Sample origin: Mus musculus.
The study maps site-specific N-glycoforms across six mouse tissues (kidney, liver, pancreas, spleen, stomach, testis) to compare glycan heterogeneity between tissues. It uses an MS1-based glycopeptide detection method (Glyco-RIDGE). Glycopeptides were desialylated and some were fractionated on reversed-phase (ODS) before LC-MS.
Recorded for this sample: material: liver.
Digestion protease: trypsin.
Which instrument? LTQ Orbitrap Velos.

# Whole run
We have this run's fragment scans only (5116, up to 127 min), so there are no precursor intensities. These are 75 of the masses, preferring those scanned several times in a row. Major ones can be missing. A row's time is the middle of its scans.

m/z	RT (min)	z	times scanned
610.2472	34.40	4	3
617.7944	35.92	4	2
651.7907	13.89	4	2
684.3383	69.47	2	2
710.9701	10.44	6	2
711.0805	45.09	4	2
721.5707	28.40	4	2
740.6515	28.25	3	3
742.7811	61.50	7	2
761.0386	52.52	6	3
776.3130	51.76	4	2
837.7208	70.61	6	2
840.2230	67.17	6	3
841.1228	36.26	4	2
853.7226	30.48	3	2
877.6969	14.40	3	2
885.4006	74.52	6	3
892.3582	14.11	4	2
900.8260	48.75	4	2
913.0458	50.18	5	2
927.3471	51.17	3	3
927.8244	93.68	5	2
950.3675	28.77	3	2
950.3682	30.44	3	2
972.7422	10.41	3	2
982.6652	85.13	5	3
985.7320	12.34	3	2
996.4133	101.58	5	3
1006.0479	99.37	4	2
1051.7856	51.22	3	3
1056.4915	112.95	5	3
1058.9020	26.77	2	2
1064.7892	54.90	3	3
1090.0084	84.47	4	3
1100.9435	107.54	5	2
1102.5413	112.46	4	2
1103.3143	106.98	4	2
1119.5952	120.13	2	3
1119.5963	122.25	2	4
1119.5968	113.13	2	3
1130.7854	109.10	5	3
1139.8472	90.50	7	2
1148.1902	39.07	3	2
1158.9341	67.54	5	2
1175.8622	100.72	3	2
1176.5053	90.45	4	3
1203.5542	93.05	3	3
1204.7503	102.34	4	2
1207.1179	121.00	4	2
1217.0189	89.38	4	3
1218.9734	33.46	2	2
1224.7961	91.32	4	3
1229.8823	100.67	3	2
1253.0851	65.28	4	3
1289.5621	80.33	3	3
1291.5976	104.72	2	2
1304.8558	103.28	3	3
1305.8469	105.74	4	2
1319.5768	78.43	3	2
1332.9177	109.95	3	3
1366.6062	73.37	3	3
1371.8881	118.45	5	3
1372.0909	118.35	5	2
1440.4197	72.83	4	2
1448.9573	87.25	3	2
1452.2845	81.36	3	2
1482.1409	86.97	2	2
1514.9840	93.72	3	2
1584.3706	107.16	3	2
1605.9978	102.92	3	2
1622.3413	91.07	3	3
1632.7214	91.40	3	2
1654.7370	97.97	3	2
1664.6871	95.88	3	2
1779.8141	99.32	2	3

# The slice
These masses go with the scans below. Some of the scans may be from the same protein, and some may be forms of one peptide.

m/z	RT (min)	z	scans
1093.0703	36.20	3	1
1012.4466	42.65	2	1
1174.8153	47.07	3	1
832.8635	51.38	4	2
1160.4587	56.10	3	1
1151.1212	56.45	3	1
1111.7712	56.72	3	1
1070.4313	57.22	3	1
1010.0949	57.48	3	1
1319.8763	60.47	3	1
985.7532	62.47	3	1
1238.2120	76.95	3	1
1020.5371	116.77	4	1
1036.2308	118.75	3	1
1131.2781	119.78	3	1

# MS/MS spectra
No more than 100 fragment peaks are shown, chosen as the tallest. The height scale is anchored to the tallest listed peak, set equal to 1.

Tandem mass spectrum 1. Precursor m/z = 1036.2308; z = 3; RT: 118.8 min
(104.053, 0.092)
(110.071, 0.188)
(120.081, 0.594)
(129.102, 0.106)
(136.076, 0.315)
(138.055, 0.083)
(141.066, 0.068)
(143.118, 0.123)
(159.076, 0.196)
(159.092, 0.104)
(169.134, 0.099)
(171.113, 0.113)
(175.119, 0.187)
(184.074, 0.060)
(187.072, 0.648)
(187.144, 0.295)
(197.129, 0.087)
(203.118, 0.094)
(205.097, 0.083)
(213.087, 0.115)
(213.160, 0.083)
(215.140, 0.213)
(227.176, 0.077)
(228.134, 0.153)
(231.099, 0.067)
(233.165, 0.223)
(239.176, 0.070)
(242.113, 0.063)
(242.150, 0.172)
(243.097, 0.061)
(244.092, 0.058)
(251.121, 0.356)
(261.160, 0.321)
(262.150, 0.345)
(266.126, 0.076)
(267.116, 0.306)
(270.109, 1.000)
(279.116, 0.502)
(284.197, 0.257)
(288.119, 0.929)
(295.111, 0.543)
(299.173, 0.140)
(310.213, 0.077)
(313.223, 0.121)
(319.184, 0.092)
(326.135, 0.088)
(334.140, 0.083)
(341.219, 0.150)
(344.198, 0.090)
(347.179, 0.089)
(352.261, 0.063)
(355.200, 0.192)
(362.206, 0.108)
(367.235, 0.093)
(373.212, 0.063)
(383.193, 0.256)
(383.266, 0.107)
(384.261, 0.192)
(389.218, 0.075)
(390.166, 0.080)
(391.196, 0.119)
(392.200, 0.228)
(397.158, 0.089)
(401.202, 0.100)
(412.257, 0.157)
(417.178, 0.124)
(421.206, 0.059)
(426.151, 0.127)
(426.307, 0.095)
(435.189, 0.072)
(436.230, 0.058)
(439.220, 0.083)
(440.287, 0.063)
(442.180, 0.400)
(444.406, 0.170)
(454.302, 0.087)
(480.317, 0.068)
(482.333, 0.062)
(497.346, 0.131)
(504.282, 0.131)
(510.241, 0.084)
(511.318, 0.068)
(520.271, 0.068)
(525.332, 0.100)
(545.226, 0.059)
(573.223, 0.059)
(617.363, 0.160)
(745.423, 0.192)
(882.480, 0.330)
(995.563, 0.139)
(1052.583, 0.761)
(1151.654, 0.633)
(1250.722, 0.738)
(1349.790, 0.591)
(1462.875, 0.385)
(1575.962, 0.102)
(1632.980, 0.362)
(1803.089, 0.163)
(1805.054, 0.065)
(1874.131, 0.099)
Putative IDs: {"GETIFMYMFLAGLGLLVVVGLHQLLESR": "99%"}
Fragment ions: 104.053 imm M, 110.071 imm H, 120.081 imm F, 136.076 imm Y, 143.118 internal GL-CO, 159.076 a2, 171.113 internal GL, 175.119 y1, 187.072 b2, 187.144 internal TI-CO, 197.129 internal TI-H2O, 213.087 internal ET-H2O, 213.160 internal LV, 215.140 internal TI, 227.176 internal LL, 228.134 internal GLG, 231.099 internal ET, 233.165 internal IF-CO, 242.150 internal QL, 251.121 internal FM-CO, 261.160 internal IF, 262.150 y2, 266.126 internal HQ, 267.116 internal MY-CO, 270.109 b3-H2O, 279.116 internal FM, 284.197 internal LGL, 288.119 b3, 295.111 internal MY, 299.173 internal AGLG, 341.219 internal GLGL, 344.198 internal TIF-H2O, 362.206 internal TIF, 373.212 y6^2, 383.193 b4-H2O, 383.266 internal GLLV, 389.218 internal FLAG, 391.196 y3, 392.200 internal IFM, 401.202 b4, 426.151 internal MYM, 436.230 internal GLHQ, 442.180 internal FMY, 504.282 y4, 573.223 internal FMYM, 617.363 y5, 745.423 y6, 882.480 y7, 995.563 y8, 1052.583 y9, 1151.654 y10, 1250.722 y11, 1349.790 y12, 1462.875 y13, 1575.962 y14, 1632.980 y15, 1803.089 y17, 1874.131 y18

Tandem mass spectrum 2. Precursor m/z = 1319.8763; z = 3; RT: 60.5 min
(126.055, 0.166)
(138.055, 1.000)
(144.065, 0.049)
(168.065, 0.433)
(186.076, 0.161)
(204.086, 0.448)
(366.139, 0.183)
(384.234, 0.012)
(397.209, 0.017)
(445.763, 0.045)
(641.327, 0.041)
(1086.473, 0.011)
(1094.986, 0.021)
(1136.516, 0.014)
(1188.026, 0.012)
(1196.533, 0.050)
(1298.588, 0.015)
Putative IDs: not identified

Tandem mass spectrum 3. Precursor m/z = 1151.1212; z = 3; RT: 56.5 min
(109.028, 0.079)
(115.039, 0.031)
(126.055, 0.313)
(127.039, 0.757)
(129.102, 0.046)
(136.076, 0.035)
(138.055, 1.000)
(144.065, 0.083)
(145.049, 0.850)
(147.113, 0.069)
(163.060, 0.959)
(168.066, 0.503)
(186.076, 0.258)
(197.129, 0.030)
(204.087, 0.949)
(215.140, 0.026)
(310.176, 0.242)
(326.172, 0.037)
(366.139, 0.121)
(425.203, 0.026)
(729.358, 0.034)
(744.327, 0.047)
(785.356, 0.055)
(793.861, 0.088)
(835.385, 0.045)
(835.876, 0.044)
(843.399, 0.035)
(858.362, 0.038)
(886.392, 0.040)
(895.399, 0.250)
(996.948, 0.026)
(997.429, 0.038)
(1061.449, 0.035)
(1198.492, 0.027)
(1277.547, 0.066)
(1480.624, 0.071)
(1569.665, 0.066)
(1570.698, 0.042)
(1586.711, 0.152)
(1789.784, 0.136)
Putative IDs: {"LTEFTHN[+1864.6342]STMDYK": "90%"}
Fragment ions: 129.102 y1-H2O, 136.076 imm Y, 138.055 HexNAc fragment oxonium, 144.065 HexNAc fragment oxonium, 147.113 y1, 168.066 HexNAc-2H2O oxonium, 186.076 HexNAc-H2O oxonium, 197.129 b2-H2O, 204.087 HexNAc oxonium, 215.140 b2, 310.176 y2, 326.172 b3-H2O, 366.139 HexHexNAc oxonium, 425.203 y3, 729.358 b6, 744.327 y6, 793.861 Y0^2, 843.399 b7, 858.362 y7, 895.399 Y1^2, 996.948 Y2^2, 1277.547 b11, 1586.711 Y0, 1789.784 Y1

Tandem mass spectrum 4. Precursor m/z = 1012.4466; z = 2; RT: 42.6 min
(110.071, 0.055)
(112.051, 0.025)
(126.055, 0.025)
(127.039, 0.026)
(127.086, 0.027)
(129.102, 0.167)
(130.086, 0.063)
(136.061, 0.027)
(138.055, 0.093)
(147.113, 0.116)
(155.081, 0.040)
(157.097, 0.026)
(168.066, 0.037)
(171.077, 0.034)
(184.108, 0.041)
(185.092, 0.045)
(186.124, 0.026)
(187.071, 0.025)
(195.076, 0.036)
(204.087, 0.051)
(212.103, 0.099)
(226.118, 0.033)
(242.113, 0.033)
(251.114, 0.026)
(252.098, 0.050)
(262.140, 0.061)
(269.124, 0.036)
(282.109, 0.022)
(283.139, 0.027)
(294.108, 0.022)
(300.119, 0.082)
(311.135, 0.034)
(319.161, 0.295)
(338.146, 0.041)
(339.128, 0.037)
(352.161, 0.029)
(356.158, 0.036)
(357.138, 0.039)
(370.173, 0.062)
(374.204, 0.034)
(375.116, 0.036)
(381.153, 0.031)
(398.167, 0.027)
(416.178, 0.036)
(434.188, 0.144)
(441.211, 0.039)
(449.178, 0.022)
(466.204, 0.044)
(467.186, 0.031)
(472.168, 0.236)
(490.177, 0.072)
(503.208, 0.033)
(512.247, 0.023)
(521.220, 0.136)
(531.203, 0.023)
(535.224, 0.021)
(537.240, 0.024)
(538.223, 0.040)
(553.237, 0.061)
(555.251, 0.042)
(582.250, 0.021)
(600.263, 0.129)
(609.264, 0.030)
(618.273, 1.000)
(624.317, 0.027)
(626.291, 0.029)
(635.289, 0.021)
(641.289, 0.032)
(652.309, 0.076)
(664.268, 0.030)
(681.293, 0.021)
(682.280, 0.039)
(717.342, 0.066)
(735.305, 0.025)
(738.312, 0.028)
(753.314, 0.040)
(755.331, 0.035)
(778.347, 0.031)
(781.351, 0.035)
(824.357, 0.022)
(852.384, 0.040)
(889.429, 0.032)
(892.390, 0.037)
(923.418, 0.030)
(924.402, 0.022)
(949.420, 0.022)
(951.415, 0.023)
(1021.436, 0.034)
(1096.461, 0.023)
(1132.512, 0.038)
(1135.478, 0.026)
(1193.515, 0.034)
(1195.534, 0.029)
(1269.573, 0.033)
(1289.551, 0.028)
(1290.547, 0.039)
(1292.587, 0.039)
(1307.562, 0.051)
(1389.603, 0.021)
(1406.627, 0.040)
Putative IDs: {"NPGSQAAEHGADTAVPSDGDK": "99%"}
Fragment ions: 110.071 imm H, 127.086 internal PG-CO, 129.102 y1-H2O, 130.086 y1-NH3, 147.113 y1, 155.081 internal PG, 157.097 internal PS-CO, 184.108 a2, 185.092 internal PS, 187.071 internal AD, 195.076 b2-NH3, 212.103 b2, 242.113 internal PGS, 251.114 b3-H2O, 252.098 b3-NH3, 262.140 y2, 269.124 b3, 282.109 internal PSD-H2O, 300.119 internal PSD, 319.161 y3, 338.146 b4-H2O, 339.128 b4-NH3, 356.158 b4, 357.138 internal PSDG, 370.173 internal PGSQ, 375.116 internal SDGD, 381.153 internal HGAD, 416.178 y4-H2O, 434.188 y4, 441.211 internal PGSQA, 466.204 b5-H2O, 467.186 b5-NH3, 472.168 internal PSDGD, 503.208 y5-H2O, 512.247 internal PGSQAA, 521.220 y5, 537.240 b6-H2O, 538.223 b6-NH3, 555.251 b6, 600.263 y6-H2O, 609.264 b7-NH3, 618.273 y6, 626.291 b7, 635.289 y13^2, 717.342 y7, 738.312 b8-NH3, 755.331 b8, 889.429 y9, 892.390 b9, 949.420 b10, 1132.512 y12, 1135.478 b12, 1269.573 y13, 1289.551 b14-H2O, 1290.547 b14-H2O M+1, 1307.562 b14, 1389.603 b15-NH3, 1406.627 b15

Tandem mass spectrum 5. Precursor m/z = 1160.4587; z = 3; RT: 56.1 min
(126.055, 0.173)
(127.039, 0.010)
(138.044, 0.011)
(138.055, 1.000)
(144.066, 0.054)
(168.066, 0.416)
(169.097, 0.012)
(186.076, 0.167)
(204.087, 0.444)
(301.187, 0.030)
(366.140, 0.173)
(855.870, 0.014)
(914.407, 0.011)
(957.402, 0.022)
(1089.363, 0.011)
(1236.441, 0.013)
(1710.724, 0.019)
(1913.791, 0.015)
Putative IDs: no confident match

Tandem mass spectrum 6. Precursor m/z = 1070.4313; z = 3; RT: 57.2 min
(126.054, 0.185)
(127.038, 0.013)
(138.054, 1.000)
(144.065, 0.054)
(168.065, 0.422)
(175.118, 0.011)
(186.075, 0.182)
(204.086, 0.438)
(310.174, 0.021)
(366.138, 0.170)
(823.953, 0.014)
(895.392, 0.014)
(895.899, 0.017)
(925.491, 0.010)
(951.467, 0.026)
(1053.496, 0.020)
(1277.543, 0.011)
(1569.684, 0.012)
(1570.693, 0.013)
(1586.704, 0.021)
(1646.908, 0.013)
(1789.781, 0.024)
Putative IDs: no peptide assigned

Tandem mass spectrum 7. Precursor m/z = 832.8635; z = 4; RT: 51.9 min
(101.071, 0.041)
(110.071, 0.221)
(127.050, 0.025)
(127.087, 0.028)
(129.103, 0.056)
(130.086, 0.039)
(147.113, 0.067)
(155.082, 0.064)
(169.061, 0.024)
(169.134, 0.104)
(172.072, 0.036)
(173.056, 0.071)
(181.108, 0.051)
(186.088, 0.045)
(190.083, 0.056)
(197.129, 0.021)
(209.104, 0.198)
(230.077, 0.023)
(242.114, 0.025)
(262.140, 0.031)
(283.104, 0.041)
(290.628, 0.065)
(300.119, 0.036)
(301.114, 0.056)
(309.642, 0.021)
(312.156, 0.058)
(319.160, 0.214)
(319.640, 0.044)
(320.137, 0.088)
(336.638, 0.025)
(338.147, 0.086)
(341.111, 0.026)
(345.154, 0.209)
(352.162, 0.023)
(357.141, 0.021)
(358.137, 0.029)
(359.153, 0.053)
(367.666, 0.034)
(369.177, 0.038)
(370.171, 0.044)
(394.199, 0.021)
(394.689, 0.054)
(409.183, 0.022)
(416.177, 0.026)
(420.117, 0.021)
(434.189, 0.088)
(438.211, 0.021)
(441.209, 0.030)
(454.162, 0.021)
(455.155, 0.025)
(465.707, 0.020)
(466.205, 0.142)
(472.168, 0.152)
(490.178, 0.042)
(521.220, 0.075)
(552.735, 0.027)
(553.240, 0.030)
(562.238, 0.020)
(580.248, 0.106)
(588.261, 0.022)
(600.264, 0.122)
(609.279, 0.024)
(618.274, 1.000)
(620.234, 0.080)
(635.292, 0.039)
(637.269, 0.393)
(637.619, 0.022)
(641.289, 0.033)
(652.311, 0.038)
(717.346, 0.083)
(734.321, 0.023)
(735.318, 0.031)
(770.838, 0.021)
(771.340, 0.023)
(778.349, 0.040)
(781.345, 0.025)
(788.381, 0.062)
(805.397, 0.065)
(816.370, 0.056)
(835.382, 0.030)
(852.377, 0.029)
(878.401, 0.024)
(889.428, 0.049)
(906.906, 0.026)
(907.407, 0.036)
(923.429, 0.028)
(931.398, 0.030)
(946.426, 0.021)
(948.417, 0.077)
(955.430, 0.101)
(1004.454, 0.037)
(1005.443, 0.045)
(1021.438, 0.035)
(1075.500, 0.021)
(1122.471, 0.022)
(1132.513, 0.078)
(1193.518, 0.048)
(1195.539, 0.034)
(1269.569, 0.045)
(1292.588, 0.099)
Relative to scan 4, the neutral mass is about 1304.55 Da heavier. Recurring here: scan 4's y4, y5, y6, y7, y9, y12, y13 and y13^2.
Putative IDs: {"HAEQNGPVDGQGDNPGSQAAEHGADTAVPSDGDK": "99%"}
Fragment ions: 101.071 imm Q, 110.071 imm H, 127.087 internal GP-CO, 129.103 y1-H2O, 130.086 y1-NH3, 147.113 y1, 155.082 internal GP, 169.134 internal PV-CO, 172.072 internal NG, 173.056 internal DG, 181.108 a2, 186.088 internal GQ, 197.129 internal PV, 209.104 b2, 230.077 internal DN, 242.114 internal PGS, 262.140 y2, 290.628 b5^2, 300.119 internal PSD, 301.114 internal DGQ, 309.642 y6^2, 312.156 internal PVD, 319.160 y3, 320.137 b3-H2O, 338.147 b3, 357.141 internal PSDG, 358.137 internal DGQG, 359.153 b7-NH3^2, 367.666 b7^2, 369.177 internal GPVD, 370.171 internal PGSQ, 394.689 y8^2, 409.183 internal AAEH, 416.177 y4-H2O, 434.189 y4, 438.211 a4, 441.209 internal PGSQA, 465.707 b9-H2O^2, 466.205 b4, 472.168 internal PSDGD, 521.220 y5, 562.238 b5-H2O, 580.248 b5, 600.264 y6-H2O, 609.279 a6, 618.274 y6, 635.292 y13^2, 637.269 b6, 717.346 y7, 734.321 b7, 788.381 y8, 816.370 b8-NH3, 878.401 y18^2, 889.428 y9, 906.906 y19^2, 907.407 y19^2 M+1, 931.398 b9-NH3, 946.426 y20-H2O^2, 948.417 b9, 955.430 y20^2, 1004.454 y10, 1005.443 b10, 1021.438 b21-H2O^2, 1075.500 y11, 1132.513 y12, 1269.569 y13

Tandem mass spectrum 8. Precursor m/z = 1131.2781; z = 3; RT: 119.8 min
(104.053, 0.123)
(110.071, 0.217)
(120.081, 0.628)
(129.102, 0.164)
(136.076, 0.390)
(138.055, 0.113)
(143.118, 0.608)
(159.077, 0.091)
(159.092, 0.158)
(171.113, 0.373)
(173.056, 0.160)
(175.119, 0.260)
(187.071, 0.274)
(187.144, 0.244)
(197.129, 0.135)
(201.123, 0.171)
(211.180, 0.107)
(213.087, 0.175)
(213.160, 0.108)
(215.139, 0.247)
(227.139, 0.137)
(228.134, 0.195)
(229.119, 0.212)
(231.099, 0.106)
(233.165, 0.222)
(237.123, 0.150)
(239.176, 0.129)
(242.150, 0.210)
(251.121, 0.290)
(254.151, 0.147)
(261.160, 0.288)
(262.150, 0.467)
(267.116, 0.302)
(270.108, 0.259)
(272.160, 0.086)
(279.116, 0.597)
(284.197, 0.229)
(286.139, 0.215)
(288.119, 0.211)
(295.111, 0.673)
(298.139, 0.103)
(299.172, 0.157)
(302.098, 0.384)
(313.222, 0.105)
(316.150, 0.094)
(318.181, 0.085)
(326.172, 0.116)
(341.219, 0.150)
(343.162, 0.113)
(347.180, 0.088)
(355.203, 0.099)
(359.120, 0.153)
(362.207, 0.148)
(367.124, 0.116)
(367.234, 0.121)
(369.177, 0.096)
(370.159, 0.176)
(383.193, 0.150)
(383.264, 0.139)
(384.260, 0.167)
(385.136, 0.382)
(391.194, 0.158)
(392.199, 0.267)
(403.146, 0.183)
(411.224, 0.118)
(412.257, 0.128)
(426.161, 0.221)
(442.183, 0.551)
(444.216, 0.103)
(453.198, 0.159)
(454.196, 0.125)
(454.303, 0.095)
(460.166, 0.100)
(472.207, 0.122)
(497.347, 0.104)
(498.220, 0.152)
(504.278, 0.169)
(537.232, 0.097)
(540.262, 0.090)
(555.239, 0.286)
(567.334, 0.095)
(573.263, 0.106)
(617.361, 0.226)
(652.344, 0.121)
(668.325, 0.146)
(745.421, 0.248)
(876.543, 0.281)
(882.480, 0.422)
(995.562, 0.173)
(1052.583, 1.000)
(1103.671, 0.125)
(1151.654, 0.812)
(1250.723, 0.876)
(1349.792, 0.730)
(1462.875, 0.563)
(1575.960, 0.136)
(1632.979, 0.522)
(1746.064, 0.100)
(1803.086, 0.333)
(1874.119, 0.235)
Compared with scan 1, the neutral mass is about 285.14 Da heavier. Recurring here: scan 1's y10, y11, y12, y13, y14, y15, y17 and y18. Shifted by that mass: that scan's b2 to 472.207 (b5 here).
Putative IDs: {"GLDGETIFMYMFLAGLGLLVVVGLHQLLESR": "99%"}
Fragment ions: 104.053 imm M, 110.071 imm H, 120.081 imm F, 136.076 imm Y, 143.118 a2, 159.077 internal GE-CO, 171.113 b2, 173.056 internal DG, 175.119 y1, 187.071 internal GE, 187.144 internal TI-CO, 197.129 internal TI-H2O, 201.123 internal LD-CO, 213.087 internal ET-H2O, 213.160 internal LV, 215.139 internal TI, 228.134 internal GLG, 229.119 internal LD, 231.099 internal ET, 233.165 internal IF-CO, 242.150 internal QL, 251.121 internal FM-CO, 261.160 internal IF, 262.150 y2, 267.116 internal MY-CO, 270.108 internal GET-H2O, 279.116 internal FM, 284.197 internal LGL, 286.139 b3, 288.119 internal GET, 295.111 internal MY, 299.172 internal AGLG, 302.098 internal DGE, 341.219 internal GLGL, 343.162 b4, 362.207 internal TIF, 383.264 internal GLLV, 391.194 y3, 392.199 internal IFM, 403.146 internal DGET, 442.183 internal FMY, 454.196 b5-H2O, 472.207 b5, 504.278 y4, 555.239 b6-H2O, 617.361 y5, 668.325 b7-H2O, 745.421 y6, 882.480 y7, 995.562 y8, 1052.583 y9, 1151.654 y10, 1250.723 y11, 1349.792 y12, 1462.875 y13, 1575.960 y14, 1632.979 y15, 1746.064 y16, 1803.086 y17, 1874.119 y18

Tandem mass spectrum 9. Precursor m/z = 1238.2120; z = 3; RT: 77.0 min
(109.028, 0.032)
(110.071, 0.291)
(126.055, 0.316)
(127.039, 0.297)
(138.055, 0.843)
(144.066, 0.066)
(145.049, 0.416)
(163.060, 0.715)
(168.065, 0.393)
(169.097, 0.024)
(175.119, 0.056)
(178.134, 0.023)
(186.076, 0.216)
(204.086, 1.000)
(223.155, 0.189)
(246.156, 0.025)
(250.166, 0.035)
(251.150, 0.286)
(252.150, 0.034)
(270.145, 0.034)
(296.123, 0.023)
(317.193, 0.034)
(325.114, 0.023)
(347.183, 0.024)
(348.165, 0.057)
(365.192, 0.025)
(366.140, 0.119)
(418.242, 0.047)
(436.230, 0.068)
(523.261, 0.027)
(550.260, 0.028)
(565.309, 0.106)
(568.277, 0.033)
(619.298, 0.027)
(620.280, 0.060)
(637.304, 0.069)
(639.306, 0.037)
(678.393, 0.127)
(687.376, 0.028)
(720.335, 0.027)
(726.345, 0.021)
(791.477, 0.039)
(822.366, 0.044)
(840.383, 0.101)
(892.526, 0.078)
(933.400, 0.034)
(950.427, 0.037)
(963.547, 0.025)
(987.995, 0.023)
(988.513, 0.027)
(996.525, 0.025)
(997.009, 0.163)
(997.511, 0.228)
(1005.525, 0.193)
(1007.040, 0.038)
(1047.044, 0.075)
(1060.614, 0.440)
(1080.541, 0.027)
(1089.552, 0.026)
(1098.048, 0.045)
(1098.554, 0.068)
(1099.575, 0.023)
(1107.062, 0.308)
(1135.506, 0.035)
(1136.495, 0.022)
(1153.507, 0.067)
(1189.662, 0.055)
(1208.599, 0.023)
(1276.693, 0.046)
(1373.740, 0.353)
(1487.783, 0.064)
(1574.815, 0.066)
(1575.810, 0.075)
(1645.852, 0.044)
Putative IDs: {"HLN[+1702.5813]ASNPSEPATIIFTAAR": "90%"}
Fragment ions: 110.071 imm H, 138.055 HexNAc fragment oxonium, 144.066 HexNAc fragment oxonium, 168.065 HexNAc-2H2O oxonium, 169.097 internal PA, 175.119 y1, 186.076 HexNAc-H2O oxonium, 204.086 HexNAc oxonium, 223.155 a2, 246.156 y2, 251.150 b2, 270.145 internal PAT, 317.193 y3, 347.183 b3-H2O, 348.165 b3-NH3, 365.192 b3, 366.140 HexHexNAc oxonium, 418.242 y4, 436.230 b4, 523.261 b5, 565.309 y5, 619.298 b6-H2O, 620.280 b6-NH3, 637.304 b6, 678.393 y6, 687.376 y13^2, 791.477 y7, 892.526 y8, 933.400 b9-NH3, 950.427 b9, 1005.525 Y0^2, 1060.614 y10, 1107.062 Y1^2, 1189.662 y11, 1208.599 Y2^2, 1276.693 y12, 1373.740 y13, 1487.783 y14, 1574.815 y15, 1575.810 y15 M+1, 1645.852 y16

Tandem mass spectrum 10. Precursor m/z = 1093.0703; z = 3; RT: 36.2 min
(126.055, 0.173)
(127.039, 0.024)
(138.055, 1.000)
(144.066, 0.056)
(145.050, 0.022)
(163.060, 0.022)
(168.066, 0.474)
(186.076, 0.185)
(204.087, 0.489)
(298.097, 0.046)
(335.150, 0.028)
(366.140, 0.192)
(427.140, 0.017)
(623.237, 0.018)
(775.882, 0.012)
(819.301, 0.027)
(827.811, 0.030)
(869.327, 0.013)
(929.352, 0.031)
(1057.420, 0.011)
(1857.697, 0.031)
Putative IDs: {"C[+57.0215]HEGN[+1622.5816]GTFEC[+57.0215]GAC[+57.0215]R": "90%"}
Fragment ions: 138.055 HexNAc fragment oxonium, 144.066 HexNAc fragment oxonium, 168.066 HexNAc-2H2O oxonium, 186.076 HexNAc-H2O oxonium, 204.087 HexNAc oxonium, 298.097 b2, 335.150 y2, 366.140 HexHexNAc oxonium, 427.140 b3, 623.237 y5, 827.811 Y0^2, 929.352 Y1^2, 1057.420 y9, 1857.697 Y1

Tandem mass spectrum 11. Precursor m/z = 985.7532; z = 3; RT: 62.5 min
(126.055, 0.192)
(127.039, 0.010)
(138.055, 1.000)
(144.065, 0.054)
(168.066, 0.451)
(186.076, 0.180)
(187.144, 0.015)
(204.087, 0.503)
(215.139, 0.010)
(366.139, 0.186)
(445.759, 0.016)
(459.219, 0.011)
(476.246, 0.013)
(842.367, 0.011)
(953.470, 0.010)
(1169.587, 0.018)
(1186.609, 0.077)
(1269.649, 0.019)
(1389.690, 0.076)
Putative IDs: {"TLLGYYNQSK plus an N-glycan near 1769 Da; its composition is open": "90%"}
Fragment ions: 138.055 HexNAc fragment oxonium, 144.065 HexNAc fragment oxonium, 168.066 HexNAc-2H2O oxonium, 186.076 HexNAc-H2O oxonium, 187.144 a2, 204.087 HexNAc oxonium, 215.139 b2, 366.139 HexHexNAc oxonium, 459.219 y4-NH3, 476.246 y4, 842.367 y7-NH3, 953.470 b8, 1186.609 Y0, 1389.690 Y1

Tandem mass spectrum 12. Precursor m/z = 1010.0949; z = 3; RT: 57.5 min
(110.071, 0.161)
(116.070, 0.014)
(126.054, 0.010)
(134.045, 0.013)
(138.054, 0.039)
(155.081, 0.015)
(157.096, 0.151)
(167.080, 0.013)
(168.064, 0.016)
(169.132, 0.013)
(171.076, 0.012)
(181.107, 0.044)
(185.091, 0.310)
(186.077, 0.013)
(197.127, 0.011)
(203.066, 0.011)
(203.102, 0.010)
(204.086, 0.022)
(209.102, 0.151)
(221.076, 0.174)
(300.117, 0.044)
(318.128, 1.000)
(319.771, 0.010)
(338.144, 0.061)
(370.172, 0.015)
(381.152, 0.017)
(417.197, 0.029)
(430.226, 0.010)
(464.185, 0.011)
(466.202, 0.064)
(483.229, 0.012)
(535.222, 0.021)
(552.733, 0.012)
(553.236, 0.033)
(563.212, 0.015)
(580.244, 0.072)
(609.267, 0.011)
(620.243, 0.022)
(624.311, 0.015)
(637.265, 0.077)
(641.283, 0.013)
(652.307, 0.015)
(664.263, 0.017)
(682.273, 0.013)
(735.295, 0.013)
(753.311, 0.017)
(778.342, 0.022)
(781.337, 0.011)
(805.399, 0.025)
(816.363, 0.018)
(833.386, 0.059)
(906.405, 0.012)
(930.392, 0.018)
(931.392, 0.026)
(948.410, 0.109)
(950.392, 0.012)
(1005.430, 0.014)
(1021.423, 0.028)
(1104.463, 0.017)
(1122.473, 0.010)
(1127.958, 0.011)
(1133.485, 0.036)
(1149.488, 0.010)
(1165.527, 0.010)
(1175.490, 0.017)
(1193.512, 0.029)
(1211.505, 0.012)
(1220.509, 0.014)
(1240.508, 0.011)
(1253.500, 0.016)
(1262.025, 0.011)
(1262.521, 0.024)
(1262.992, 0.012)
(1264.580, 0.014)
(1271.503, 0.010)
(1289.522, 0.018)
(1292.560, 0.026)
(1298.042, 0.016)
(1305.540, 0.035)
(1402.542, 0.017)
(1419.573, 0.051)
Compared with scan 7, this peptide measures about 300.16 Da lighter. The peaks in common include that scan's b2, b3, b4, b5, b6, b9 and b10.
Putative IDs: {"HAEQNGPVDGQGDNPGSQAAEHGADTAVPSD": "90%"}
Fragment ions: 110.071 imm H, 134.045 y1, 155.081 internal GP, 157.096 internal PS-CO, 167.080 internal PS-H2O, 169.132 internal PV-CO, 181.107 a2, 185.091 internal PS, 197.127 internal PV, 203.066 y2-H2O, 209.102 b2, 221.076 y2, 300.117 y3-H2O, 318.128 y3, 338.144 b3, 370.172 internal PGSQ, 381.152 internal HGAD, 417.197 y4, 466.202 b4, 563.212 b5-NH3, 580.244 b5, 609.267 a6, 620.243 b6-NH3, 637.265 b6, 816.363 b8-NH3, 833.386 b8, 930.392 b19^2, 931.392 b9-NH3, 948.410 b9, 1005.430 b10, 1021.423 b21-H2O^2, 1133.485 b11, 1211.505 b25-H2O^2, 1220.509 b25^2, 1262.025 b26-H2O^2, 1262.521 b26-NH3^2, 1298.042 b27-NH3^2, 1305.540 b13, 1402.542 b14-NH3, 1419.573 b14

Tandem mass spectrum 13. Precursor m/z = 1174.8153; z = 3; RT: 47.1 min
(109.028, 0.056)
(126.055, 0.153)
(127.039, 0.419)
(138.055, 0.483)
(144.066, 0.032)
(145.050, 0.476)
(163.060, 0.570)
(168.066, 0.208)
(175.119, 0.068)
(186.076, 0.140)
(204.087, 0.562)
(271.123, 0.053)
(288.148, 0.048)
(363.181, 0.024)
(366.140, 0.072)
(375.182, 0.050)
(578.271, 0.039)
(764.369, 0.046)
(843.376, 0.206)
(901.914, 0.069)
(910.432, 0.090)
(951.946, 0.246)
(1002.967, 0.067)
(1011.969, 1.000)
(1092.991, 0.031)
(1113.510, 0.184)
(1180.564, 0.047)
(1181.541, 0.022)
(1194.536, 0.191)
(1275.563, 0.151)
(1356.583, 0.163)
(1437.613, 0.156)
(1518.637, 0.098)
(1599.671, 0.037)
Putative IDs: {"MRSPGAQDN[+1702.5813]VSVSQGMR": "90%"}
Fragment ions: 138.055 HexNAc fragment oxonium, 144.066 HexNAc fragment oxonium, 168.066 HexNAc-2H2O oxonium, 175.119 y1, 186.076 HexNAc-H2O oxonium, 204.087 HexNAc oxonium, 271.123 b2-NH3, 288.148 b2, 363.181 y3, 366.140 HexHexNAc oxonium, 375.182 b3, 578.271 y5, 764.369 y7, 843.376 b8, 910.432 Y0^2, 1011.969 Y1^2, 1113.510 Y2^2, 1194.536 Y3^2, 1275.563 Y4^2, 1356.583 Y5^2

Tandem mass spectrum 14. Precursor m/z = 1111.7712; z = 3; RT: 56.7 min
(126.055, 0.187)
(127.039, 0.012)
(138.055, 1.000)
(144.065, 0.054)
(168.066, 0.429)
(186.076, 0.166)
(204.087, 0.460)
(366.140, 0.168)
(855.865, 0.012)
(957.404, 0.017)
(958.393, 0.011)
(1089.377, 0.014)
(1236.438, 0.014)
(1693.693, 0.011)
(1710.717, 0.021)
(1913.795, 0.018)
Putative IDs: not identified

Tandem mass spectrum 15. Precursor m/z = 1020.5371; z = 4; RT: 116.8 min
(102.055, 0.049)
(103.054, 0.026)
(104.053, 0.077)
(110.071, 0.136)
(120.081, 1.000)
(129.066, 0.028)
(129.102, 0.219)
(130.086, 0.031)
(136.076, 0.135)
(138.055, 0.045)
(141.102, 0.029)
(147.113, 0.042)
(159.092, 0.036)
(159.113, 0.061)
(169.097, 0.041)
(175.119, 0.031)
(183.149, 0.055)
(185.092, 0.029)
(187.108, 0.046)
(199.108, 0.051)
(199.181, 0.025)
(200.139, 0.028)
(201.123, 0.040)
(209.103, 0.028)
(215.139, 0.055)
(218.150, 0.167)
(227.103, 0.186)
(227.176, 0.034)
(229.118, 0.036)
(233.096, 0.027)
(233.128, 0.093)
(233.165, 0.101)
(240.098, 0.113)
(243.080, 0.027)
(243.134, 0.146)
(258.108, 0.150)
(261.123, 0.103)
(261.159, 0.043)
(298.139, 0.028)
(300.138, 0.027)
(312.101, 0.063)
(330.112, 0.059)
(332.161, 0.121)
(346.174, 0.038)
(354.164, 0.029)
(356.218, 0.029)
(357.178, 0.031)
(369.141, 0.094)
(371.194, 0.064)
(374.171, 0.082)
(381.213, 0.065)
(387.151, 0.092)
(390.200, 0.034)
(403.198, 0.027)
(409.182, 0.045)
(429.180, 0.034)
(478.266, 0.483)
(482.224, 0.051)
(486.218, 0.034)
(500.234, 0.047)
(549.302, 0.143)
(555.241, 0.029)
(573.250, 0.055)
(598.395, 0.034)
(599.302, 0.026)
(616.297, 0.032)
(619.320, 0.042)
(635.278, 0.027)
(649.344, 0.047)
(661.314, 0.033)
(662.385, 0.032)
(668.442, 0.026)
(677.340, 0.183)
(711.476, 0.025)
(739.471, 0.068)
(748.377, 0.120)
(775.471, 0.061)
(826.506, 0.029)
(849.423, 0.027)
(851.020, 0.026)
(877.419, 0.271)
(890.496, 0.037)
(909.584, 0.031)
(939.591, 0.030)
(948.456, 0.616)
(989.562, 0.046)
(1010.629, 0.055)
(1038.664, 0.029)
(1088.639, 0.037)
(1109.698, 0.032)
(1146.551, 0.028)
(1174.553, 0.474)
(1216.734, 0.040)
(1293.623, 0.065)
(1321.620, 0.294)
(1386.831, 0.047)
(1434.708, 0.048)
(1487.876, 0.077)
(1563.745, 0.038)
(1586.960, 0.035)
Putative IDs: {"[-17.0265]-QFAPIHAEAPEFIEMSVEQEILVTGIKVVDLLAPYAK": "99%"}
Fragment ions: 102.055 imm E, 104.053 imm M, 110.071 imm H, 120.081 imm F, 129.102 y1-H2O, 130.086 y1-NH3, 136.076 imm Y, 141.102 internal AP-CO, 147.113 y1, 159.113 internal SV-CO, 169.097 internal AP, 187.108 internal SV, 199.108 internal PE-CO, 199.181 internal IL-CO, 200.139 y2-H2O, 201.123 y2-NH3, 209.103 internal HA, 215.139 internal IE-CO, 218.150 y2, 227.103 internal PE, 227.176 internal IL, 229.118 internal VE, 233.128 internal PY-CO, 233.165 internal FI-CO, 240.098 internal EQ-H2O, 243.134 internal IE, 258.108 internal EQ, 261.123 internal PY, 261.159 internal FI, 298.139 internal EAP, 332.161 internal APY, 356.218 internal EIL, 357.178 internal VEQ, 369.141 internal EQE-H2O, 371.194 internal QEI, 374.171 internal PEF, 381.213 y3, 387.151 internal EQE, 390.200 internal EFI, 403.198 internal APYA, 409.182 b4-H2O, 478.266 y4, 486.218 internal VEQE, 500.234 internal EQEI, 549.302 y5, 616.297 internal PEFIE, 619.320 internal PIHAEA, 649.344 a6, 661.314 b12^2, 662.385 y6, 677.340 b6, 748.377 b7, 775.471 y7, 849.423 a8, 877.419 b8, 890.496 y8, 948.456 b9, 989.562 y9, 1088.639 y10, 1146.551 a11, 1174.553 b11, 1216.734 y11, 1293.623 a12, 1321.620 b12, 1386.831 y13, 1434.708 b13, 1487.876 y14, 1563.745 b14, 1586.960 y15

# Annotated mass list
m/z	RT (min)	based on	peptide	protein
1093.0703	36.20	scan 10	C[+57.0215]HEGN[+1622.5816]GTFEC[+57.0215]GAC[+57.0215]R	Itgb1
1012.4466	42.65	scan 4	NPGSQAAEHGADTAVPSDGDK	Hspa4
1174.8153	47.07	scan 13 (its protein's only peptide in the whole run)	MRSPGAQDN[+1702.5813]VSVSQGMR	Agmo (rests on one peptide)
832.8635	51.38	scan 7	HAEQNGPVDGQGDNPGSQAAEHGADTAVPSDGDK	Hspa4
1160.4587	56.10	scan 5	no label	-
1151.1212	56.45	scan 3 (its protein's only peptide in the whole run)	LTEFTHN[+1864.6342]STMDYK	Cfh (rests on one peptide)
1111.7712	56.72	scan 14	no label	-
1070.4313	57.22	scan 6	no label	-
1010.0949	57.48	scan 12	HAEQNGPVDGQGDNPGSQAAEHGADTAVPSD	Hspa4
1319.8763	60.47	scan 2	no label	-
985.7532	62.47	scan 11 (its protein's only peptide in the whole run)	TLLGYYNQSK with an N-glycan of about 1769 Da, composition not settled	H2-K1 (rests on one peptide)
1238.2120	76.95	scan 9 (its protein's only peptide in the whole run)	HLN[+1702.5813]ASNPSEPATIIFTAAR	Tor1aip2 (rests on one peptide)
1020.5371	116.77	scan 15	[-17.0265]-QFAPIHAEAPEFIEMSVEQEILVTGIKVVDLLAPYAK	Atp5f1b
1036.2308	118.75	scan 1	GETIFMYMFLAGLGLLVVVGLHQLLESR	Ssr1
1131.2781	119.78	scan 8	GLDGETIFMYMFLAGLGLLVVVGLHQLLESR	Ssr1

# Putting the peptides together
- Scans 1 and 8: 2 peptides of Translocon-associated protein subunit alpha (Ssr1, Q9CY50). These scans cover residues 202-232 of its 286 residues.
- Scans 4, 7 and 12: 3 peptides of Heat shock 70 kDa protein 4 (Hspa4, Q61316). These scans cover residues 800-833 of its 841 residues.